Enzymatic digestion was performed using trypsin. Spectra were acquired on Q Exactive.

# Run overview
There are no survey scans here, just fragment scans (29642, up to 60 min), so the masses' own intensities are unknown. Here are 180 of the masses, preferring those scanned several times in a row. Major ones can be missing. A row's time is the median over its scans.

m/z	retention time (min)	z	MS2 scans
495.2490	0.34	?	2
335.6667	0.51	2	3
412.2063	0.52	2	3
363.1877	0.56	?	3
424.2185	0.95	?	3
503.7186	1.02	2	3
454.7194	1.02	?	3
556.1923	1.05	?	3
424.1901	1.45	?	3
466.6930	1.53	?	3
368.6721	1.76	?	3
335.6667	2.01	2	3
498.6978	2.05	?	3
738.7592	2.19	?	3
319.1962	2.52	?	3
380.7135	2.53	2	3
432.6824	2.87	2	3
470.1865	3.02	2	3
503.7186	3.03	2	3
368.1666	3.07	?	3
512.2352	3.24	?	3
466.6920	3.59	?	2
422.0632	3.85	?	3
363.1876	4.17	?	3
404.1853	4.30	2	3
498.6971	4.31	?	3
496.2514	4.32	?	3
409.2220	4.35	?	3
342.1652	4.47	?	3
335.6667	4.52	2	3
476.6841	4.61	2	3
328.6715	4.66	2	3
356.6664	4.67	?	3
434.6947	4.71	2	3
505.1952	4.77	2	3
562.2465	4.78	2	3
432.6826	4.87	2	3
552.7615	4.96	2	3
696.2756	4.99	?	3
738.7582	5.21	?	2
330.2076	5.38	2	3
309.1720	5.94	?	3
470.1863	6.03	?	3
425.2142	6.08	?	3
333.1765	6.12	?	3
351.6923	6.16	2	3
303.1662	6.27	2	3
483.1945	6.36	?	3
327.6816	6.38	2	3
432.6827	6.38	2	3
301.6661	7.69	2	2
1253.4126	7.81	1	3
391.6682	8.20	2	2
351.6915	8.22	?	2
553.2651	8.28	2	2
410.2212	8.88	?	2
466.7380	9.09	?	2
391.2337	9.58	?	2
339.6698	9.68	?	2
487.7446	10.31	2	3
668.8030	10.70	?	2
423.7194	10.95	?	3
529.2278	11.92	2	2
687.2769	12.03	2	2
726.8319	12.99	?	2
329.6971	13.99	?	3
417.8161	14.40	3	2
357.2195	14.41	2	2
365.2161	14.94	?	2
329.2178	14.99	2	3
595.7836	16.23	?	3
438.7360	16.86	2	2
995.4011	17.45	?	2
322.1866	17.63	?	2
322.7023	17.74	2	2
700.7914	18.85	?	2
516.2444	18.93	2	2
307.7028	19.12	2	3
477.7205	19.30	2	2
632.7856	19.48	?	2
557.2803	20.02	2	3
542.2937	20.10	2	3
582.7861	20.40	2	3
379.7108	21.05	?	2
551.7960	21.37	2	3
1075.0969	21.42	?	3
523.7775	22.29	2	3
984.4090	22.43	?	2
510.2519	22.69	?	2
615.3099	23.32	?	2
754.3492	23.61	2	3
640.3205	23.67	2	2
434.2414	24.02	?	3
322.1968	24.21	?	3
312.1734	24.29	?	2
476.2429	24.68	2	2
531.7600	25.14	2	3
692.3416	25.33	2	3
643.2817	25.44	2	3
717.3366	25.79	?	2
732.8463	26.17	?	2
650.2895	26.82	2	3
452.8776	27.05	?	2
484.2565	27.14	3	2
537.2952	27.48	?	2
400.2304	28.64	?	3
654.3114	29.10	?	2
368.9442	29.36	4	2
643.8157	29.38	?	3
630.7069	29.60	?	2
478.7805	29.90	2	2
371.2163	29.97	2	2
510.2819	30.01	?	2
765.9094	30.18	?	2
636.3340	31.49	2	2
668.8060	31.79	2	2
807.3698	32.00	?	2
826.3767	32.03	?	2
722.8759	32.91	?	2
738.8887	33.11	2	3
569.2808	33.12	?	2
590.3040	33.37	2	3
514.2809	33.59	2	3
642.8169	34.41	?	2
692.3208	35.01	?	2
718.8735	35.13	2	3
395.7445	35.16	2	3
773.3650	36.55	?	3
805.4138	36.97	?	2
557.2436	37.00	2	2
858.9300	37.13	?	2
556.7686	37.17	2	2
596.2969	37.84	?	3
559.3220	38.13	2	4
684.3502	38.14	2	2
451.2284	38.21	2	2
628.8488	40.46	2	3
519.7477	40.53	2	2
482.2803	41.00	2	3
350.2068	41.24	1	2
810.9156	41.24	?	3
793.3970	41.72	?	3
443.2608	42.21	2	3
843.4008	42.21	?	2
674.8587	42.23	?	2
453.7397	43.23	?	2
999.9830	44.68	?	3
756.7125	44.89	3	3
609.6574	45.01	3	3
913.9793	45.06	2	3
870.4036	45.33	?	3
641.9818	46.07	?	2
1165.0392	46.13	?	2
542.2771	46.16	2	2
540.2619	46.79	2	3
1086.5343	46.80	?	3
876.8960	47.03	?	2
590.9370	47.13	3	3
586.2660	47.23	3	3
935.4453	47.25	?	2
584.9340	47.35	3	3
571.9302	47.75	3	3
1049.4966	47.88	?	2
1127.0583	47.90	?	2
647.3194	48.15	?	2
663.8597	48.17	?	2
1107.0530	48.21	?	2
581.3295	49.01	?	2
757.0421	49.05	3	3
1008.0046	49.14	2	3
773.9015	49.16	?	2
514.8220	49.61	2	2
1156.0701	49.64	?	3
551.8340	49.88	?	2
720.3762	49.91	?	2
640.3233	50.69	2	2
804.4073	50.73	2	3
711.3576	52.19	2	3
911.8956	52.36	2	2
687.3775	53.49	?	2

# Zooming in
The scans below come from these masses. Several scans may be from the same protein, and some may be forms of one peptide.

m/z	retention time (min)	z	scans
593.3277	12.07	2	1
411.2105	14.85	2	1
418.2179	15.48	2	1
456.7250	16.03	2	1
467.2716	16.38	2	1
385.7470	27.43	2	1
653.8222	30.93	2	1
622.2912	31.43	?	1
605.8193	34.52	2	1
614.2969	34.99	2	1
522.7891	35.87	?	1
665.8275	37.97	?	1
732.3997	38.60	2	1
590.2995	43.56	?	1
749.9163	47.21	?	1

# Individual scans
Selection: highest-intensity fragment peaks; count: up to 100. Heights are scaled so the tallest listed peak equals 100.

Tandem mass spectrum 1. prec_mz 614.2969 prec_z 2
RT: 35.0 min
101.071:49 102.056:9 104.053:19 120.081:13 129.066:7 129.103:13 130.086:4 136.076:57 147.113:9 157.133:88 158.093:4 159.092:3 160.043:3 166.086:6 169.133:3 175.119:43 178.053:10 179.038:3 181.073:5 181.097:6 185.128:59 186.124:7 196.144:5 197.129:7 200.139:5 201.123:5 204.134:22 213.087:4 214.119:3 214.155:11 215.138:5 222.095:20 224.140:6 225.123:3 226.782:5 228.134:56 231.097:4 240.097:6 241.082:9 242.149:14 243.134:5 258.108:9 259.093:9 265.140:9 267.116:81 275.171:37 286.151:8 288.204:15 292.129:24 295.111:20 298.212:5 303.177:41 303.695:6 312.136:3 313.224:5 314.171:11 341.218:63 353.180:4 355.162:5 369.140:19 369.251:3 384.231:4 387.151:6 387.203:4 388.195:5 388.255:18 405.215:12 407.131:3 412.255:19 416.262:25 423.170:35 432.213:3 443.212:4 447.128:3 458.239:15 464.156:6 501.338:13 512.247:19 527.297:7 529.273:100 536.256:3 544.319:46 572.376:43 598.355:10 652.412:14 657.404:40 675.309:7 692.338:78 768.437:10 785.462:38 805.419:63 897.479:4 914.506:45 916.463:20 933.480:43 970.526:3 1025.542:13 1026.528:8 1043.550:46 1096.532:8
Top candidate: MYQLYPEQR (secure)
Interpreted peaks: 175.12 = y1 +R; 303.18 = y2 +Q; 529.27 = y4 +PE; 265.14 = y4²⁺; 692.34 = y5 +Y; 805.42 = y6 +L; 933.48 = y7 +Q; 295.11 = b2 +MY; 423.17 = b3 +Q; 536.26 = b4 +L; 158.09 = y1-NH3; 286.15 = y2-NH3; 512.25 = y4-NH3; 675.31 = y5-NH3; 458.24 = y7-H2O²⁺; 267.12 = a2; 355.16 = internal PEQ; 405.22 = internal YQL; 101.07 = imm. Q; 102.06 = imm. E; 104.05 = imm. M; 136.08 = imm. Y

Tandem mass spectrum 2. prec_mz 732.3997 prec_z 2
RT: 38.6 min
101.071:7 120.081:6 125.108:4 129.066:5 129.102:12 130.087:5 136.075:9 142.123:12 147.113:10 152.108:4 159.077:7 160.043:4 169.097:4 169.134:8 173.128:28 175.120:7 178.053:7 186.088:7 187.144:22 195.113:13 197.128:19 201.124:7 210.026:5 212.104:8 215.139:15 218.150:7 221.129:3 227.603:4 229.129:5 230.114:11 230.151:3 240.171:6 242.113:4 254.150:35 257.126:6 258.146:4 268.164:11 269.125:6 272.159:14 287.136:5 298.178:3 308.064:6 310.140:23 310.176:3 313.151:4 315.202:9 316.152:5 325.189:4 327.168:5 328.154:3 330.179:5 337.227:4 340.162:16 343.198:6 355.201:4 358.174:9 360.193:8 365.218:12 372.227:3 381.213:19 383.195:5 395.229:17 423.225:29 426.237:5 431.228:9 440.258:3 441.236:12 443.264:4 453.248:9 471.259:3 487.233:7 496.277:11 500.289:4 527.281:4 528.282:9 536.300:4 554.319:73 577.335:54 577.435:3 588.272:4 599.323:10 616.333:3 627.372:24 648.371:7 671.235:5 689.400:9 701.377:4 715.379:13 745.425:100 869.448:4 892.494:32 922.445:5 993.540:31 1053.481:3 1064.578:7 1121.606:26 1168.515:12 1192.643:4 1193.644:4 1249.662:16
Top candidate: LTGAGATFPAPVYAK (secure)
Interpreted peaks: 147.11 = y1 +K; 218.15 = y2 +A; 381.21 = y3 +Y; 577.34 = y5 +PV; 648.37 = y6 +A; 745.43 = y7 +P; 892.49 = y8 +F; 993.54 = y9 +T; 1064.58 = y10 +A; 1121.61 = y11 +G; 1192.64 = y12 +A; 1249.66 = y13 +G; 215.14 = b2 +LT; 272.16 = b3 +G; 343.20 = b4 +A; 471.26 = b6 +GA; 129.10 = y1-H2O; 130.09 = y1-NH3; 201.12 = y2-NH3; 616.33 = y13-H2O²⁺; 197.13 = b2-H2O; 254.15 = b3-H2O; 325.19 = b4-H2O; 453.25 = b6-H2O; 869.45 = b10-H2O; 187.14 = a2; 315.20 = a4; 443.26 = a6; 101.07 = internal GA-CO; 129.07 = internal GA; 159.08 = internal TG; 169.10 = internal PA; 186.09 = internal GAG; 212.10 = internal TGA-H2O; 230.11 = internal TGA; 257.13 = internal GAGA; 268.16 = internal APV; 287.14 = internal TGAG; 360.19 = internal PVY; 365.22 = internal PAPV; 431.23 = internal APVY; 528.28 = internal PAPVY; 599.32 = internal PAPVYA; 120.08 = imm. F; 136.08 = imm. Y; 1193.64 = y12 isotope

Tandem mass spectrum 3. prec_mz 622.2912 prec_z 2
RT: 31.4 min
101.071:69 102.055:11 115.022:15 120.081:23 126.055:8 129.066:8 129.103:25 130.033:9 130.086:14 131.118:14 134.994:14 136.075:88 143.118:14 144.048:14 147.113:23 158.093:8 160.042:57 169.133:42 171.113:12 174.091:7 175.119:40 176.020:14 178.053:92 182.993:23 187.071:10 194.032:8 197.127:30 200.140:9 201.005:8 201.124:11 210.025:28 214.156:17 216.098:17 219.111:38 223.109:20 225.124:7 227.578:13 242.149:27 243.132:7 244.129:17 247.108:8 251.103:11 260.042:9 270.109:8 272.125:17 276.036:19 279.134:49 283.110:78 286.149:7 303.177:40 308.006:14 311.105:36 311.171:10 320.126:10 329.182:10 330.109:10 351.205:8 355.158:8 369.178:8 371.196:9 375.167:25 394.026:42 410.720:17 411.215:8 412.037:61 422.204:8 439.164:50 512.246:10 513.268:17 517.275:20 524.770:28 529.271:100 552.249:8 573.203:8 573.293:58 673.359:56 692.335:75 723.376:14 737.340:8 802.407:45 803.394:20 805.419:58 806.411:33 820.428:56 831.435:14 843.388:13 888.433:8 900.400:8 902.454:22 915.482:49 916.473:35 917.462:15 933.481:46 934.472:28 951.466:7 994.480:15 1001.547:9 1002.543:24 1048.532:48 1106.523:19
Compared with scan 1, the neutral mass is about 15.99 Da heavier. Recurring here: scan 1's y1, y2, y4, y5, y6 and y7. Moved by the same mass: scan 1's b2 to 311.11, b3 to 439.16, b4 to 552.25.
Top candidate: M[Oxidation]YQLYPEQR (secure)
Interpreted peaks: 175.12 = y1 +R; 303.18 = y2 +Q; 529.27 = y4 +PE; 692.34 = y5 +Y; 805.42 = y6 +L; 933.48 = y7 +Q; 311.11 = b2 +M[Oxidation]Y; 439.16 = b3 +Q; 552.25 = b4 +L; 158.09 = y1-NH3; 286.15 = y2-NH3; 512.25 = y4-NH3; 247.11 = b2-CH4SO; 375.17 = b3-CH4SO; 283.11 = a2; 355.16 = internal PEQ; 101.07 = imm. Q; 102.06 = imm. E; 136.08 = imm. Y

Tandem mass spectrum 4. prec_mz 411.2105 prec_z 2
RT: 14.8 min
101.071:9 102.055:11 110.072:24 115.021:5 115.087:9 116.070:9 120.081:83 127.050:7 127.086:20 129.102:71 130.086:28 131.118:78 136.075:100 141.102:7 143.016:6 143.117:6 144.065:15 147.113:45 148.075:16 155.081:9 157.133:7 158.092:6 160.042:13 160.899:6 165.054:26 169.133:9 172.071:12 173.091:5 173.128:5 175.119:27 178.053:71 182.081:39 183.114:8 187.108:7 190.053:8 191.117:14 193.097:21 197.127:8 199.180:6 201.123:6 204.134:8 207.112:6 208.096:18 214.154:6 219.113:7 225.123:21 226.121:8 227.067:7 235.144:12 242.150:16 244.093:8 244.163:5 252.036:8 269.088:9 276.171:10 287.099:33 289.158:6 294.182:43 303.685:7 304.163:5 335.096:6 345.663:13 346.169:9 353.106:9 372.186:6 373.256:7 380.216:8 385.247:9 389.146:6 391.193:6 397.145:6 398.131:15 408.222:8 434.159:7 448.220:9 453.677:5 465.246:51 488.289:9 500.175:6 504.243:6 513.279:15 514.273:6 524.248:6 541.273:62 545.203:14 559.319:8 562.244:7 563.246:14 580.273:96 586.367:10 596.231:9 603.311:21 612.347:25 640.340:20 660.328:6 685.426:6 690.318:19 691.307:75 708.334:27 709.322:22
Top candidate: LQDGNFK (secure)
Interpreted peaks: 147.11 = y1 +K; 294.18 = y2 +F; 408.22 = y3 +N; 465.25 = y4 +G; 580.27 = y5 +D; 708.33 = y6 +Q; 242.15 = b2 +LQ; 129.10 = y1-H2O; 130.09 = y1-NH3; 276.17 = y2-H2O; 391.19 = y3-NH3; 448.22 = y4-NH3; 563.25 = y5-NH3; 690.32 = y6-H2O; 691.31 = y6-NH3; 345.66 = y6-H2O²⁺; 225.12 = b2-NH3; 214.15 = a2; 287.10 = internal DGN; 101.07 = imm. Q; 120.08 = imm. F

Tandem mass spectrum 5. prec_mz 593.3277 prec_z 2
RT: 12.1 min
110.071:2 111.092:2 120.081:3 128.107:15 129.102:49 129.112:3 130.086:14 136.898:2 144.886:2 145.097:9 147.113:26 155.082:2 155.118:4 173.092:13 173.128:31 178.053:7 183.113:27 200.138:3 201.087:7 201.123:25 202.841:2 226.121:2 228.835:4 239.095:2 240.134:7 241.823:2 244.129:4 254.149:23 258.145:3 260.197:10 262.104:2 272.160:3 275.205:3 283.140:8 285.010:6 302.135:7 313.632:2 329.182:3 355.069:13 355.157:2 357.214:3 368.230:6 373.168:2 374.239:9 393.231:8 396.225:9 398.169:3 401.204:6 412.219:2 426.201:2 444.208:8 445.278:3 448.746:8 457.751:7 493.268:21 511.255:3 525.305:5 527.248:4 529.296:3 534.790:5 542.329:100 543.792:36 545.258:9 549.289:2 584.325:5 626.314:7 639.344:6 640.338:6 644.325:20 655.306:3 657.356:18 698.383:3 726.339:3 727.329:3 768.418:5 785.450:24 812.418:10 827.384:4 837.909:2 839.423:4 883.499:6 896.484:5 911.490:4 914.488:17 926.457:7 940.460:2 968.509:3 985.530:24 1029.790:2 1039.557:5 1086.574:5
Top candidate: ATLKQPD[Carbamidomethyl]DLK (outside chance); else ATLKQPDD[Carbamidomethyl]LK (outside chance)
These differ only in where the modification sits.
Interpreted peaks under the best match: 147.11 = y1 +K; 260.20 = y2 +L; 644.33 = y5 +PD[Carbamidomethyl]D; 173.09 = b2 +AT; 542.33 = b5 +LKQ; 926.46 = b8 +PD[Carbamidomethyl]D; 129.10 = y1-H2O; 130.09 = y1-NH3; 357.21 = y3-H2O; 626.31 = y5-H2O; 155.08 = b2-H2O; 525.31 = b5-NH3; 145.10 = a2; 584.33 = prec-H2O²⁺; 398.17 = internal QPD[Carbamidomethyl]

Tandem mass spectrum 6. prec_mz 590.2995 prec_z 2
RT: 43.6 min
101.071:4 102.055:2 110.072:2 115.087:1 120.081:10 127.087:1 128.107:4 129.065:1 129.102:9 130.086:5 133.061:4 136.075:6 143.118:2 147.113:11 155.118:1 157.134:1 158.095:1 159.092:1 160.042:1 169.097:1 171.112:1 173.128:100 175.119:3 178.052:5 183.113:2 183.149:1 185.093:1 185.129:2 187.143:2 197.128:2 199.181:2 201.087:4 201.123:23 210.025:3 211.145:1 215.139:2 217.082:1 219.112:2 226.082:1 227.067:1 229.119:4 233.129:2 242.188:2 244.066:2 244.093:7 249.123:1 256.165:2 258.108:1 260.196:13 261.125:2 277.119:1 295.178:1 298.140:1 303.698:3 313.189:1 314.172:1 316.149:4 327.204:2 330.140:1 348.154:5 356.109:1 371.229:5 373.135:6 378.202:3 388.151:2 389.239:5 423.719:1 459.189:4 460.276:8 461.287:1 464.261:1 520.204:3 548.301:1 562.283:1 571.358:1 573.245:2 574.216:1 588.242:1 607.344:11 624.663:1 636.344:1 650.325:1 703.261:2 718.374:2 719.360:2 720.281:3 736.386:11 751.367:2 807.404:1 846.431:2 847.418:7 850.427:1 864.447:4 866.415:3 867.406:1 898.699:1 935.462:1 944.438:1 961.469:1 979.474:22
Top candidate: SLDQEFAELK (secure)
Interpreted peaks: 147.11 = y1 +K; 260.20 = y2 +L; 389.24 = y3 +E; 460.28 = y4 +A; 607.34 = y5 +F; 736.39 = y6 +E; 864.45 = y7 +Q; 979.47 = y8 +D; 201.12 = b2 +SL; 316.15 = b3 +D; 573.25 = b5 +QE; 129.10 = y1-H2O; 130.09 = y1-NH3; 242.19 = y2-H2O; 371.23 = y3-H2O; 718.37 = y6-H2O; 719.36 = y6-NH3; 846.43 = y7-H2O; 847.42 = y7-NH3; 423.72 = y7-H2O²⁺; 961.47 = y8-H2O; 183.11 = b2-H2O; 298.14 = b3-H2O; 173.13 = a2; 201.09 = internal AE; 219.11 = internal FA; 229.12 = internal LD; 244.09 = internal DQ; 249.12 = internal EF-CO; 258.11 = internal QE; 277.12 = internal EF; 314.17 = internal AEL; 348.15 = internal EFA; 373.14 = internal DQE; 520.20 = internal DQEF; 101.07 = imm. Q; 102.06 = imm. E; 120.08 = imm. F

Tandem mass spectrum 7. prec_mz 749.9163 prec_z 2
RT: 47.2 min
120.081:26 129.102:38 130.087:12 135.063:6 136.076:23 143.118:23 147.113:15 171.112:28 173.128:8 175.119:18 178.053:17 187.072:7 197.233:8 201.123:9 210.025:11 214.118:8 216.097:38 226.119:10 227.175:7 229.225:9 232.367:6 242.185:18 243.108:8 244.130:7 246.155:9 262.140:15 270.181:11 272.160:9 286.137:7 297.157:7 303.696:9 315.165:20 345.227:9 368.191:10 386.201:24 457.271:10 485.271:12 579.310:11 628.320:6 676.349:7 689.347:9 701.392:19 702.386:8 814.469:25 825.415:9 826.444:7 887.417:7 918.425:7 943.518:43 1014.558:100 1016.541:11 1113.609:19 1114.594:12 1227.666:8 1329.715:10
Top candidate: AVTNVAELNELVAR (secure)
Interpreted peaks: 175.12 = y1 +R; 246.16 = y2 +A; 345.23 = y3 +V; 701.39 = y6 +NEL; 814.47 = y7 +L; 943.52 = y8 +E; 1014.56 = y9 +A; 1227.67 = y11 +NV; 171.11 = b2 +AV; 272.16 = b3 +T; 386.20 = b4 +N; 485.27 = b5 +V; 368.19 = b4-H2O; 143.12 = a2; 173.13 = internal VT-CO; 201.12 = internal VT; 214.12 = internal NV; 216.10 = internal TN; 297.16 = internal VTN-H2O; 315.17 = internal VTN

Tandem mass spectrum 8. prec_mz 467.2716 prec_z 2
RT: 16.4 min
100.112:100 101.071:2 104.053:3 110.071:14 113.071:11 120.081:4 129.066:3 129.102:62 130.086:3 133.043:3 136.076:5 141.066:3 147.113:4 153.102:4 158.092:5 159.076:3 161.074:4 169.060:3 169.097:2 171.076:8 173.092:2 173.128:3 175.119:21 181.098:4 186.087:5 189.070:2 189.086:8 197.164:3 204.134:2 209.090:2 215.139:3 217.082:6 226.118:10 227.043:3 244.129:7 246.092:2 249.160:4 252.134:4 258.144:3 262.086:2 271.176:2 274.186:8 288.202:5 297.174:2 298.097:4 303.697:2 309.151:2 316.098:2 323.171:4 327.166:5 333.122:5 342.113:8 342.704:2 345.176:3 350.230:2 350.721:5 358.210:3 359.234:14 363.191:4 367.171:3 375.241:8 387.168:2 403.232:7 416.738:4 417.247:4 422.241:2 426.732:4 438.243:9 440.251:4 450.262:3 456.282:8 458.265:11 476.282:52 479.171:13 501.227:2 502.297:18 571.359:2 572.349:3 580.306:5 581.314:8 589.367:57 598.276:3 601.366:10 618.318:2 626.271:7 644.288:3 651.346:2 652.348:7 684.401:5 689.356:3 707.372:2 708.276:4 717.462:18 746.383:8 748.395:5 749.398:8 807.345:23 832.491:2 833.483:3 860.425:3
Top candidate: TDKLTSLR (secure)
Interpreted peaks: 175.12 = y1 +R; 288.20 = y2 +L; 476.28 = y4 +TS; 589.37 = y5 +L; 717.46 = y6 +K; 359.23 = y6²⁺; 832.49 = y7 +D; 217.08 = b2 +TD; 345.18 = b3 +K; 458.27 = b4 +L; 158.09 = y1-NH3; 271.18 = y2-NH3; 358.21 = y3-NH3; 571.36 = y5-H2O; 350.23 = y6-H2O²⁺; 350.72 = y6-NH3²⁺; 327.17 = b3-H2O; 440.25 = b4-H2O; 189.09 = a2

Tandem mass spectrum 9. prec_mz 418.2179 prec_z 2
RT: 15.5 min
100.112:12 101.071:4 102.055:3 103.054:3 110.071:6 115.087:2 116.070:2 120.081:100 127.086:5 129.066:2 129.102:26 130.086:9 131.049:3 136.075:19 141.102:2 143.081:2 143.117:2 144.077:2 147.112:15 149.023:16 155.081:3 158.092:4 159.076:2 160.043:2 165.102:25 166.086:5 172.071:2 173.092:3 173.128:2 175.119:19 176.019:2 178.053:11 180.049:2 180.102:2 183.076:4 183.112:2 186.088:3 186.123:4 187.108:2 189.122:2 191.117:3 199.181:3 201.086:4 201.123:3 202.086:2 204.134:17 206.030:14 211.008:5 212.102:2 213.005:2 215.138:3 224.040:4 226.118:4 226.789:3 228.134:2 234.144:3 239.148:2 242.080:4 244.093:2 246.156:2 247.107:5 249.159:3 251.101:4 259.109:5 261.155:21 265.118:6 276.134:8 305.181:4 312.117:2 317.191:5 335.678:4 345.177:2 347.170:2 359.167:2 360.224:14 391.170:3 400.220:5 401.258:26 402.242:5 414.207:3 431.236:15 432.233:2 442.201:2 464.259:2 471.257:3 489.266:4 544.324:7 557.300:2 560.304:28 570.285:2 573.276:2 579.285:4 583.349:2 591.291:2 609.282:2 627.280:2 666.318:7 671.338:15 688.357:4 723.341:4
Top candidate: FQAEVGGK (secure)
Interpreted peaks: 147.11 = y1 +K; 204.13 = y2 +G; 261.16 = y3 +G; 360.22 = y4 +V; 489.27 = y5 +E; 560.30 = y6 +A; 688.36 = y7 +Q; 276.13 = b2 +FQ; 347.17 = b3 +A; 129.10 = y1-H2O; 130.09 = y1-NH3; 186.12 = y2-H2O; 187.11 = y2-NH3; 471.26 = y5-H2O; 671.34 = y7-NH3; 335.68 = y7-H2O²⁺; 259.11 = b2-NH3; 101.07 = imm. Q; 102.06 = imm. E; 120.08 = imm. F

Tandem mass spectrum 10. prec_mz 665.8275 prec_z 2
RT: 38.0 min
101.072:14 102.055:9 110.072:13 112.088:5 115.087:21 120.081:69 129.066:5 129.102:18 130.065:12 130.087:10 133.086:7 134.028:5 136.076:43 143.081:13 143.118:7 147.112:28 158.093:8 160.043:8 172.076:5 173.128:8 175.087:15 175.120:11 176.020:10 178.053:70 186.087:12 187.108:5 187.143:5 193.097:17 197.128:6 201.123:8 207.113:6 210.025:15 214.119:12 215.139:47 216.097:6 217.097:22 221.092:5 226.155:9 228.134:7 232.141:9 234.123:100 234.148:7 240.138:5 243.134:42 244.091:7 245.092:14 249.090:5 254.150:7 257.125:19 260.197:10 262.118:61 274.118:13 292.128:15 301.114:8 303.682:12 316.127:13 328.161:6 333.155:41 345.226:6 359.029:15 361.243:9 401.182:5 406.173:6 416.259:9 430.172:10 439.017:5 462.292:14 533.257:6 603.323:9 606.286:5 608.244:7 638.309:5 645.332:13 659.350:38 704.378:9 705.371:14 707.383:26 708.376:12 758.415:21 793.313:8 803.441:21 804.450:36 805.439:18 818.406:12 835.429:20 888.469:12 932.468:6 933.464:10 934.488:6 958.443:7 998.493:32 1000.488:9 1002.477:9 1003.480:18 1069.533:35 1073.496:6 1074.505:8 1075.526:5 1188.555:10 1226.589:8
Top candidate: NFAYQNMTTIK (secure)
Interpreted peaks: 147.11 = y1 +K; 260.20 = y2 +I; 361.24 = y3 +T; 462.29 = y4 +T; 835.43 = y7 +QNM; 998.49 = y8 +Y; 1069.53 = y9 +A; 262.12 = b2 +NF; 333.16 = b3 +A; 129.10 = y1-H2O; 130.09 = y1-NH3; 818.41 = y7-NH3; 245.09 = b2-NH3; 316.13 = b3-NH3; 234.12 = a2; 406.17 = internal YQN; 101.07 = imm. Q; 120.08 = imm. F; 136.08 = imm. Y

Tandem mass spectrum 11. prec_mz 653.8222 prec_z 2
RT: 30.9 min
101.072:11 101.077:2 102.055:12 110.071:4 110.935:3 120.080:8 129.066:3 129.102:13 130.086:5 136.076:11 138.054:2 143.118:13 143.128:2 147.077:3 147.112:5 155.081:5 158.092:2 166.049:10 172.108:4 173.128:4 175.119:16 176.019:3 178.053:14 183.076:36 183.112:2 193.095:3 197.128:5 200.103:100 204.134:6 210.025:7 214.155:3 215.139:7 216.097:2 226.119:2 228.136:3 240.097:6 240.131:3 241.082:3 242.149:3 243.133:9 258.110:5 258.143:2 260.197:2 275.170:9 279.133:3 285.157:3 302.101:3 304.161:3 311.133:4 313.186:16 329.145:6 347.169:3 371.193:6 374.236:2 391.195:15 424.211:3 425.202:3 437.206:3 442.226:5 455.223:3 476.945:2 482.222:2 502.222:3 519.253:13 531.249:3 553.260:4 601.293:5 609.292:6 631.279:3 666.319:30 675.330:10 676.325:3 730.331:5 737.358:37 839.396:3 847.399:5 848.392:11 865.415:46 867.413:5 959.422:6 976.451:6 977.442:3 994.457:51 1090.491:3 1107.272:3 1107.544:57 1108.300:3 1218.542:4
Top candidate: AQLEQAFQSER (secure)
Interpreted peaks: 175.12 = y1 +R; 304.16 = y2 +E; 391.20 = y3 +S; 519.25 = y4 +Q; 666.32 = y5 +F; 737.36 = y6 +A; 865.42 = y7 +Q; 994.46 = y8 +E; 1107.54 = y9 +L; 200.10 = b2 +AQ; 313.19 = b3 +L; 442.23 = b4 +E; 158.09 = y1-NH3; 502.22 = y4-NH3; 847.40 = y7-H2O; 848.39 = y7-NH3; 976.45 = y8-H2O; 183.08 = b2-NH3; 425.20 = b4-NH3; 553.26 = b5-NH3; 172.11 = a2; 214.16 = internal QL-CO; 215.14 = internal LE-CO; 216.10 = internal QS; 240.10 = internal EQ-H2O; 242.15 = internal QL; 243.13 = internal LE; 258.11 = internal EQ; 311.13 = internal EQA-H2O; 329.15 = internal EQA; 347.17 = internal QAF; 371.19 = internal QLE; 101.07 = imm. Q; 102.06 = imm. E; 120.08 = imm. F

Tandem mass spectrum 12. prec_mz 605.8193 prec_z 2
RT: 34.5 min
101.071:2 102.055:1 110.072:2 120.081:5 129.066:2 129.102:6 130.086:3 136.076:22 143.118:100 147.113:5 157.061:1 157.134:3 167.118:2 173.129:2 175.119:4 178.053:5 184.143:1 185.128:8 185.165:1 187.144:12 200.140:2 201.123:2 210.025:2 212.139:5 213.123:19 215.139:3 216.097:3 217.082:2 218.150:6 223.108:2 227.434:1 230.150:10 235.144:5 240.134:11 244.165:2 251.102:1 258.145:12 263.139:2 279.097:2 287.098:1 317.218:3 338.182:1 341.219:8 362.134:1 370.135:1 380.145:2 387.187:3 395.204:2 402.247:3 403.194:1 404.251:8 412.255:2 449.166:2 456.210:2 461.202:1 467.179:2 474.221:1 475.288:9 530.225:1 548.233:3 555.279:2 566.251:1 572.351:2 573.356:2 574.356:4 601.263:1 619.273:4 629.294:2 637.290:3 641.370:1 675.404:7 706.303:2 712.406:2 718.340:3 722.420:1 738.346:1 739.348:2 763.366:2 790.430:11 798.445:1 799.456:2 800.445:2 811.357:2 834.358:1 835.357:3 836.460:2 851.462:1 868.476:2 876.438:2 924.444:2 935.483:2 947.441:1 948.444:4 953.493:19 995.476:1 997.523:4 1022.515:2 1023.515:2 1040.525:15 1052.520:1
Top candidate: [Carbamidomethyl]-LSYDTVASVAK (probable)
Interpreted peaks: 147.11 = y1 +K; 218.15 = y2 +A; 317.22 = y3 +V; 404.25 = y4 +S; 475.29 = y5 +A; 574.36 = y6 +V; 675.40 = y7 +T; 790.43 = y8 +D; 953.49 = y9 +Y; 1040.53 = y10 +S; 258.15 = b2 +[Carbamidomethyl]-LS; 129.10 = y1-H2O; 130.09 = y1-NH3; 200.14 = y2-H2O; 201.12 = y2-NH3; 935.48 = y9-H2O; 1022.52 = y10-H2O; 240.13 = b2-H2O; 403.19 = b3-H2O; 619.27 = b5-H2O; 718.34 = b6-H2O; 143.12 = a1; 230.15 = a2; 217.08 = internal DT; 223.11 = internal SY-CO; 251.10 = internal SY; 279.10 = internal YD; 362.13 = internal YDT-H2O; 380.15 = internal YDT; 387.19 = internal DTVA; 467.18 = internal SYDT; 136.08 = imm. Y; 1023.52 = y10-H2O isotope

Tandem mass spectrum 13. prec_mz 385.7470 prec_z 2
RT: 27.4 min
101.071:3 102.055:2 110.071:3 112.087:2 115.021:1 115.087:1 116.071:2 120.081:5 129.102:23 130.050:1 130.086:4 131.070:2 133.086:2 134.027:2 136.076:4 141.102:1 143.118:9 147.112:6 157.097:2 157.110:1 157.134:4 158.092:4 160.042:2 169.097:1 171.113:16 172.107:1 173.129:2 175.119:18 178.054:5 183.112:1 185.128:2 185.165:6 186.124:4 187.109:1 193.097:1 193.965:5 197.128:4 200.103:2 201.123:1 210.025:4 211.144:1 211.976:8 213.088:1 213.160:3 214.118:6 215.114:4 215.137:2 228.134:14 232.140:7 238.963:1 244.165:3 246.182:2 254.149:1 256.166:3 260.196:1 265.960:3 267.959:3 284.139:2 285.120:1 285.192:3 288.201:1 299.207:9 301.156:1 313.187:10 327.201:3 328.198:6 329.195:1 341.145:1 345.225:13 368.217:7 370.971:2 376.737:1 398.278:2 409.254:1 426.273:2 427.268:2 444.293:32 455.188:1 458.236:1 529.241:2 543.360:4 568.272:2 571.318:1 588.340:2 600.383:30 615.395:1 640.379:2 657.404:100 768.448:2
Top candidate: IGGVVIGR (secure)
Interpreted peaks: 175.12 = y1 +R; 232.14 = y2 +G; 345.23 = y3 +I; 444.29 = y4 +V; 543.36 = y5 +V; 600.38 = y6 +G; 657.40 = y7 +G; 171.11 = b2 +IG; 228.13 = b3 +G; 327.20 = b4 +V; 426.27 = b5 +V; 157.11 = y1-H2O; 158.09 = y1-NH3; 215.11 = y2-NH3; 328.20 = y3-NH3; 427.27 = y4-NH3; 640.38 = y7-NH3; 143.12 = a2; 299.21 = a4; 398.28 = a5; 129.10 = internal GV-CO; 157.10 = internal GV; 185.17 = internal VI-CO; 213.16 = internal VI; 214.12 = internal GGV; 256.17 = internal GVV; 313.19 = internal GGVV; 112.09 = imm. R-NH3

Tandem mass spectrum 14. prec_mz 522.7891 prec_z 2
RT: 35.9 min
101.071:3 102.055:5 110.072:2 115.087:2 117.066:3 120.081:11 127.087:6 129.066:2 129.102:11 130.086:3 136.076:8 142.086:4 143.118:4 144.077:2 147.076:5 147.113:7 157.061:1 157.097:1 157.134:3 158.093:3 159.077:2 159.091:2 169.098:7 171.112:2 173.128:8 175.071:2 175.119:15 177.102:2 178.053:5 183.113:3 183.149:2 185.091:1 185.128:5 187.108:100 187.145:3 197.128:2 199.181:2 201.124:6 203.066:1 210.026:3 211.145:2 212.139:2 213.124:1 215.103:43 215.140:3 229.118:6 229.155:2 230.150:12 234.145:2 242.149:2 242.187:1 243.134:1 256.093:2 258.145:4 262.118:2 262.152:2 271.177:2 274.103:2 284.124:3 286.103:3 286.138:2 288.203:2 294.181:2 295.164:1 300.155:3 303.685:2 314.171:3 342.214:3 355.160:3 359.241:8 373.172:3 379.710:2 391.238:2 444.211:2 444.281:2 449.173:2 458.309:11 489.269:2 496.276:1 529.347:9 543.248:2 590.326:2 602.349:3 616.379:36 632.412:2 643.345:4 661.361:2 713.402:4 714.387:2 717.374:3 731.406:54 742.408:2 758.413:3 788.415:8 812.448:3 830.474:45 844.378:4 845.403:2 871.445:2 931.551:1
Top candidate: DVVDSAVALR (secure)
Interpreted peaks: 175.12 = y1 +R; 288.20 = y2 +L; 359.24 = y3 +A; 458.31 = y4 +V; 529.35 = y5 +A; 616.38 = y6 +S; 731.41 = y7 +D; 830.47 = y8 +V; 215.10 = b2 +DV; 314.17 = b3 +V; 158.09 = y1-NH3; 271.18 = y2-NH3; 342.21 = y3-NH3; 713.40 = y7-H2O; 187.11 = a2; 143.12 = internal AV-CO; 157.13 = internal AL-CO; 159.08 = internal SA; 171.11 = internal AV; 175.07 = internal DS-CO; 185.13 = internal AL; 203.07 = internal DS; 242.15 = internal AVA; 256.09 = internal DSA-H2O; 258.15 = internal SAV; 274.10 = internal DSA; 373.17 = internal VDSA

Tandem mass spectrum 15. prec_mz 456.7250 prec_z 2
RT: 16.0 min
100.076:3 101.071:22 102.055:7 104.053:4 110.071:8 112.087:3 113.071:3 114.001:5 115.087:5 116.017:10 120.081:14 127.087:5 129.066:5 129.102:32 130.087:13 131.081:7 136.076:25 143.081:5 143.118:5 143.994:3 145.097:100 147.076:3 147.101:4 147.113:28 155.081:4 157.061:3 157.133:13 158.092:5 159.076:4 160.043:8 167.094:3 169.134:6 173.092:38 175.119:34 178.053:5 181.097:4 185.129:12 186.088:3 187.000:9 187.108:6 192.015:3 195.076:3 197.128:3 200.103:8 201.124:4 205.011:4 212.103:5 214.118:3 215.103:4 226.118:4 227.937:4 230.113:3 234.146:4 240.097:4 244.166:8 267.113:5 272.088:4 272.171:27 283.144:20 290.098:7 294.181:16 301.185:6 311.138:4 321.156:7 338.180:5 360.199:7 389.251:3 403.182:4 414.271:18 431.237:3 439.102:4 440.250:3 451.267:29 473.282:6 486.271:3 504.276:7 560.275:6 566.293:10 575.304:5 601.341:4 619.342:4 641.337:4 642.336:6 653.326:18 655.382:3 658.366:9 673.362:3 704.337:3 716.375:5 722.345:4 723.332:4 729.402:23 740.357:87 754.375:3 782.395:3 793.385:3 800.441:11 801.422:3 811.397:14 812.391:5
Top candidate: TASSDLYR (secure)
Interpreted peaks: 175.12 = y1 +R; 338.18 = y2 +Y; 451.27 = y3 +L; 566.29 = y4 +D; 653.33 = y5 +S; 740.36 = y6 +S; 811.40 = y7 +A; 173.09 = b2 +TA; 158.09 = y1-NH3; 321.16 = y2-NH3; 722.35 = y6-H2O; 723.33 = y6-NH3; 793.39 = y7-H2O; 155.08 = b2-H2O; 145.10 = a2; 272.09 = internal SSD-H2O; 290.10 = internal SSD; 403.18 = internal SSDL; 112.09 = imm. R-NH3; 136.08 = imm. Y

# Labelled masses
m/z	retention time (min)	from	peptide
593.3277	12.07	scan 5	ATLKQPD[Carbamidomethyl]DLK (only a guess)
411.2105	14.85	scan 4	LQDGNFK
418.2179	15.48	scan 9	FQAEVGGK
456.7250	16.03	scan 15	TASSDLYR
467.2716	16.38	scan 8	TDKLTSLR
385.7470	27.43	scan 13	IGGVVIGR
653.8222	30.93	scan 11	AQLEQAFQSER
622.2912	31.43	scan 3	M[Oxidation]YQLYPEQR
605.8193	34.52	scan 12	[Carbamidomethyl]-LSYDTVASVAK
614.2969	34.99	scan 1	MYQLYPEQR
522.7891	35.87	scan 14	DVVDSAVALR
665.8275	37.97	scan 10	NFAYQNMTTIK
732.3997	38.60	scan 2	LTGAGATFPAPVYAK
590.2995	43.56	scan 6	SLDQEFAELK
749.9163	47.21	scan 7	AVTNVAELNELVAR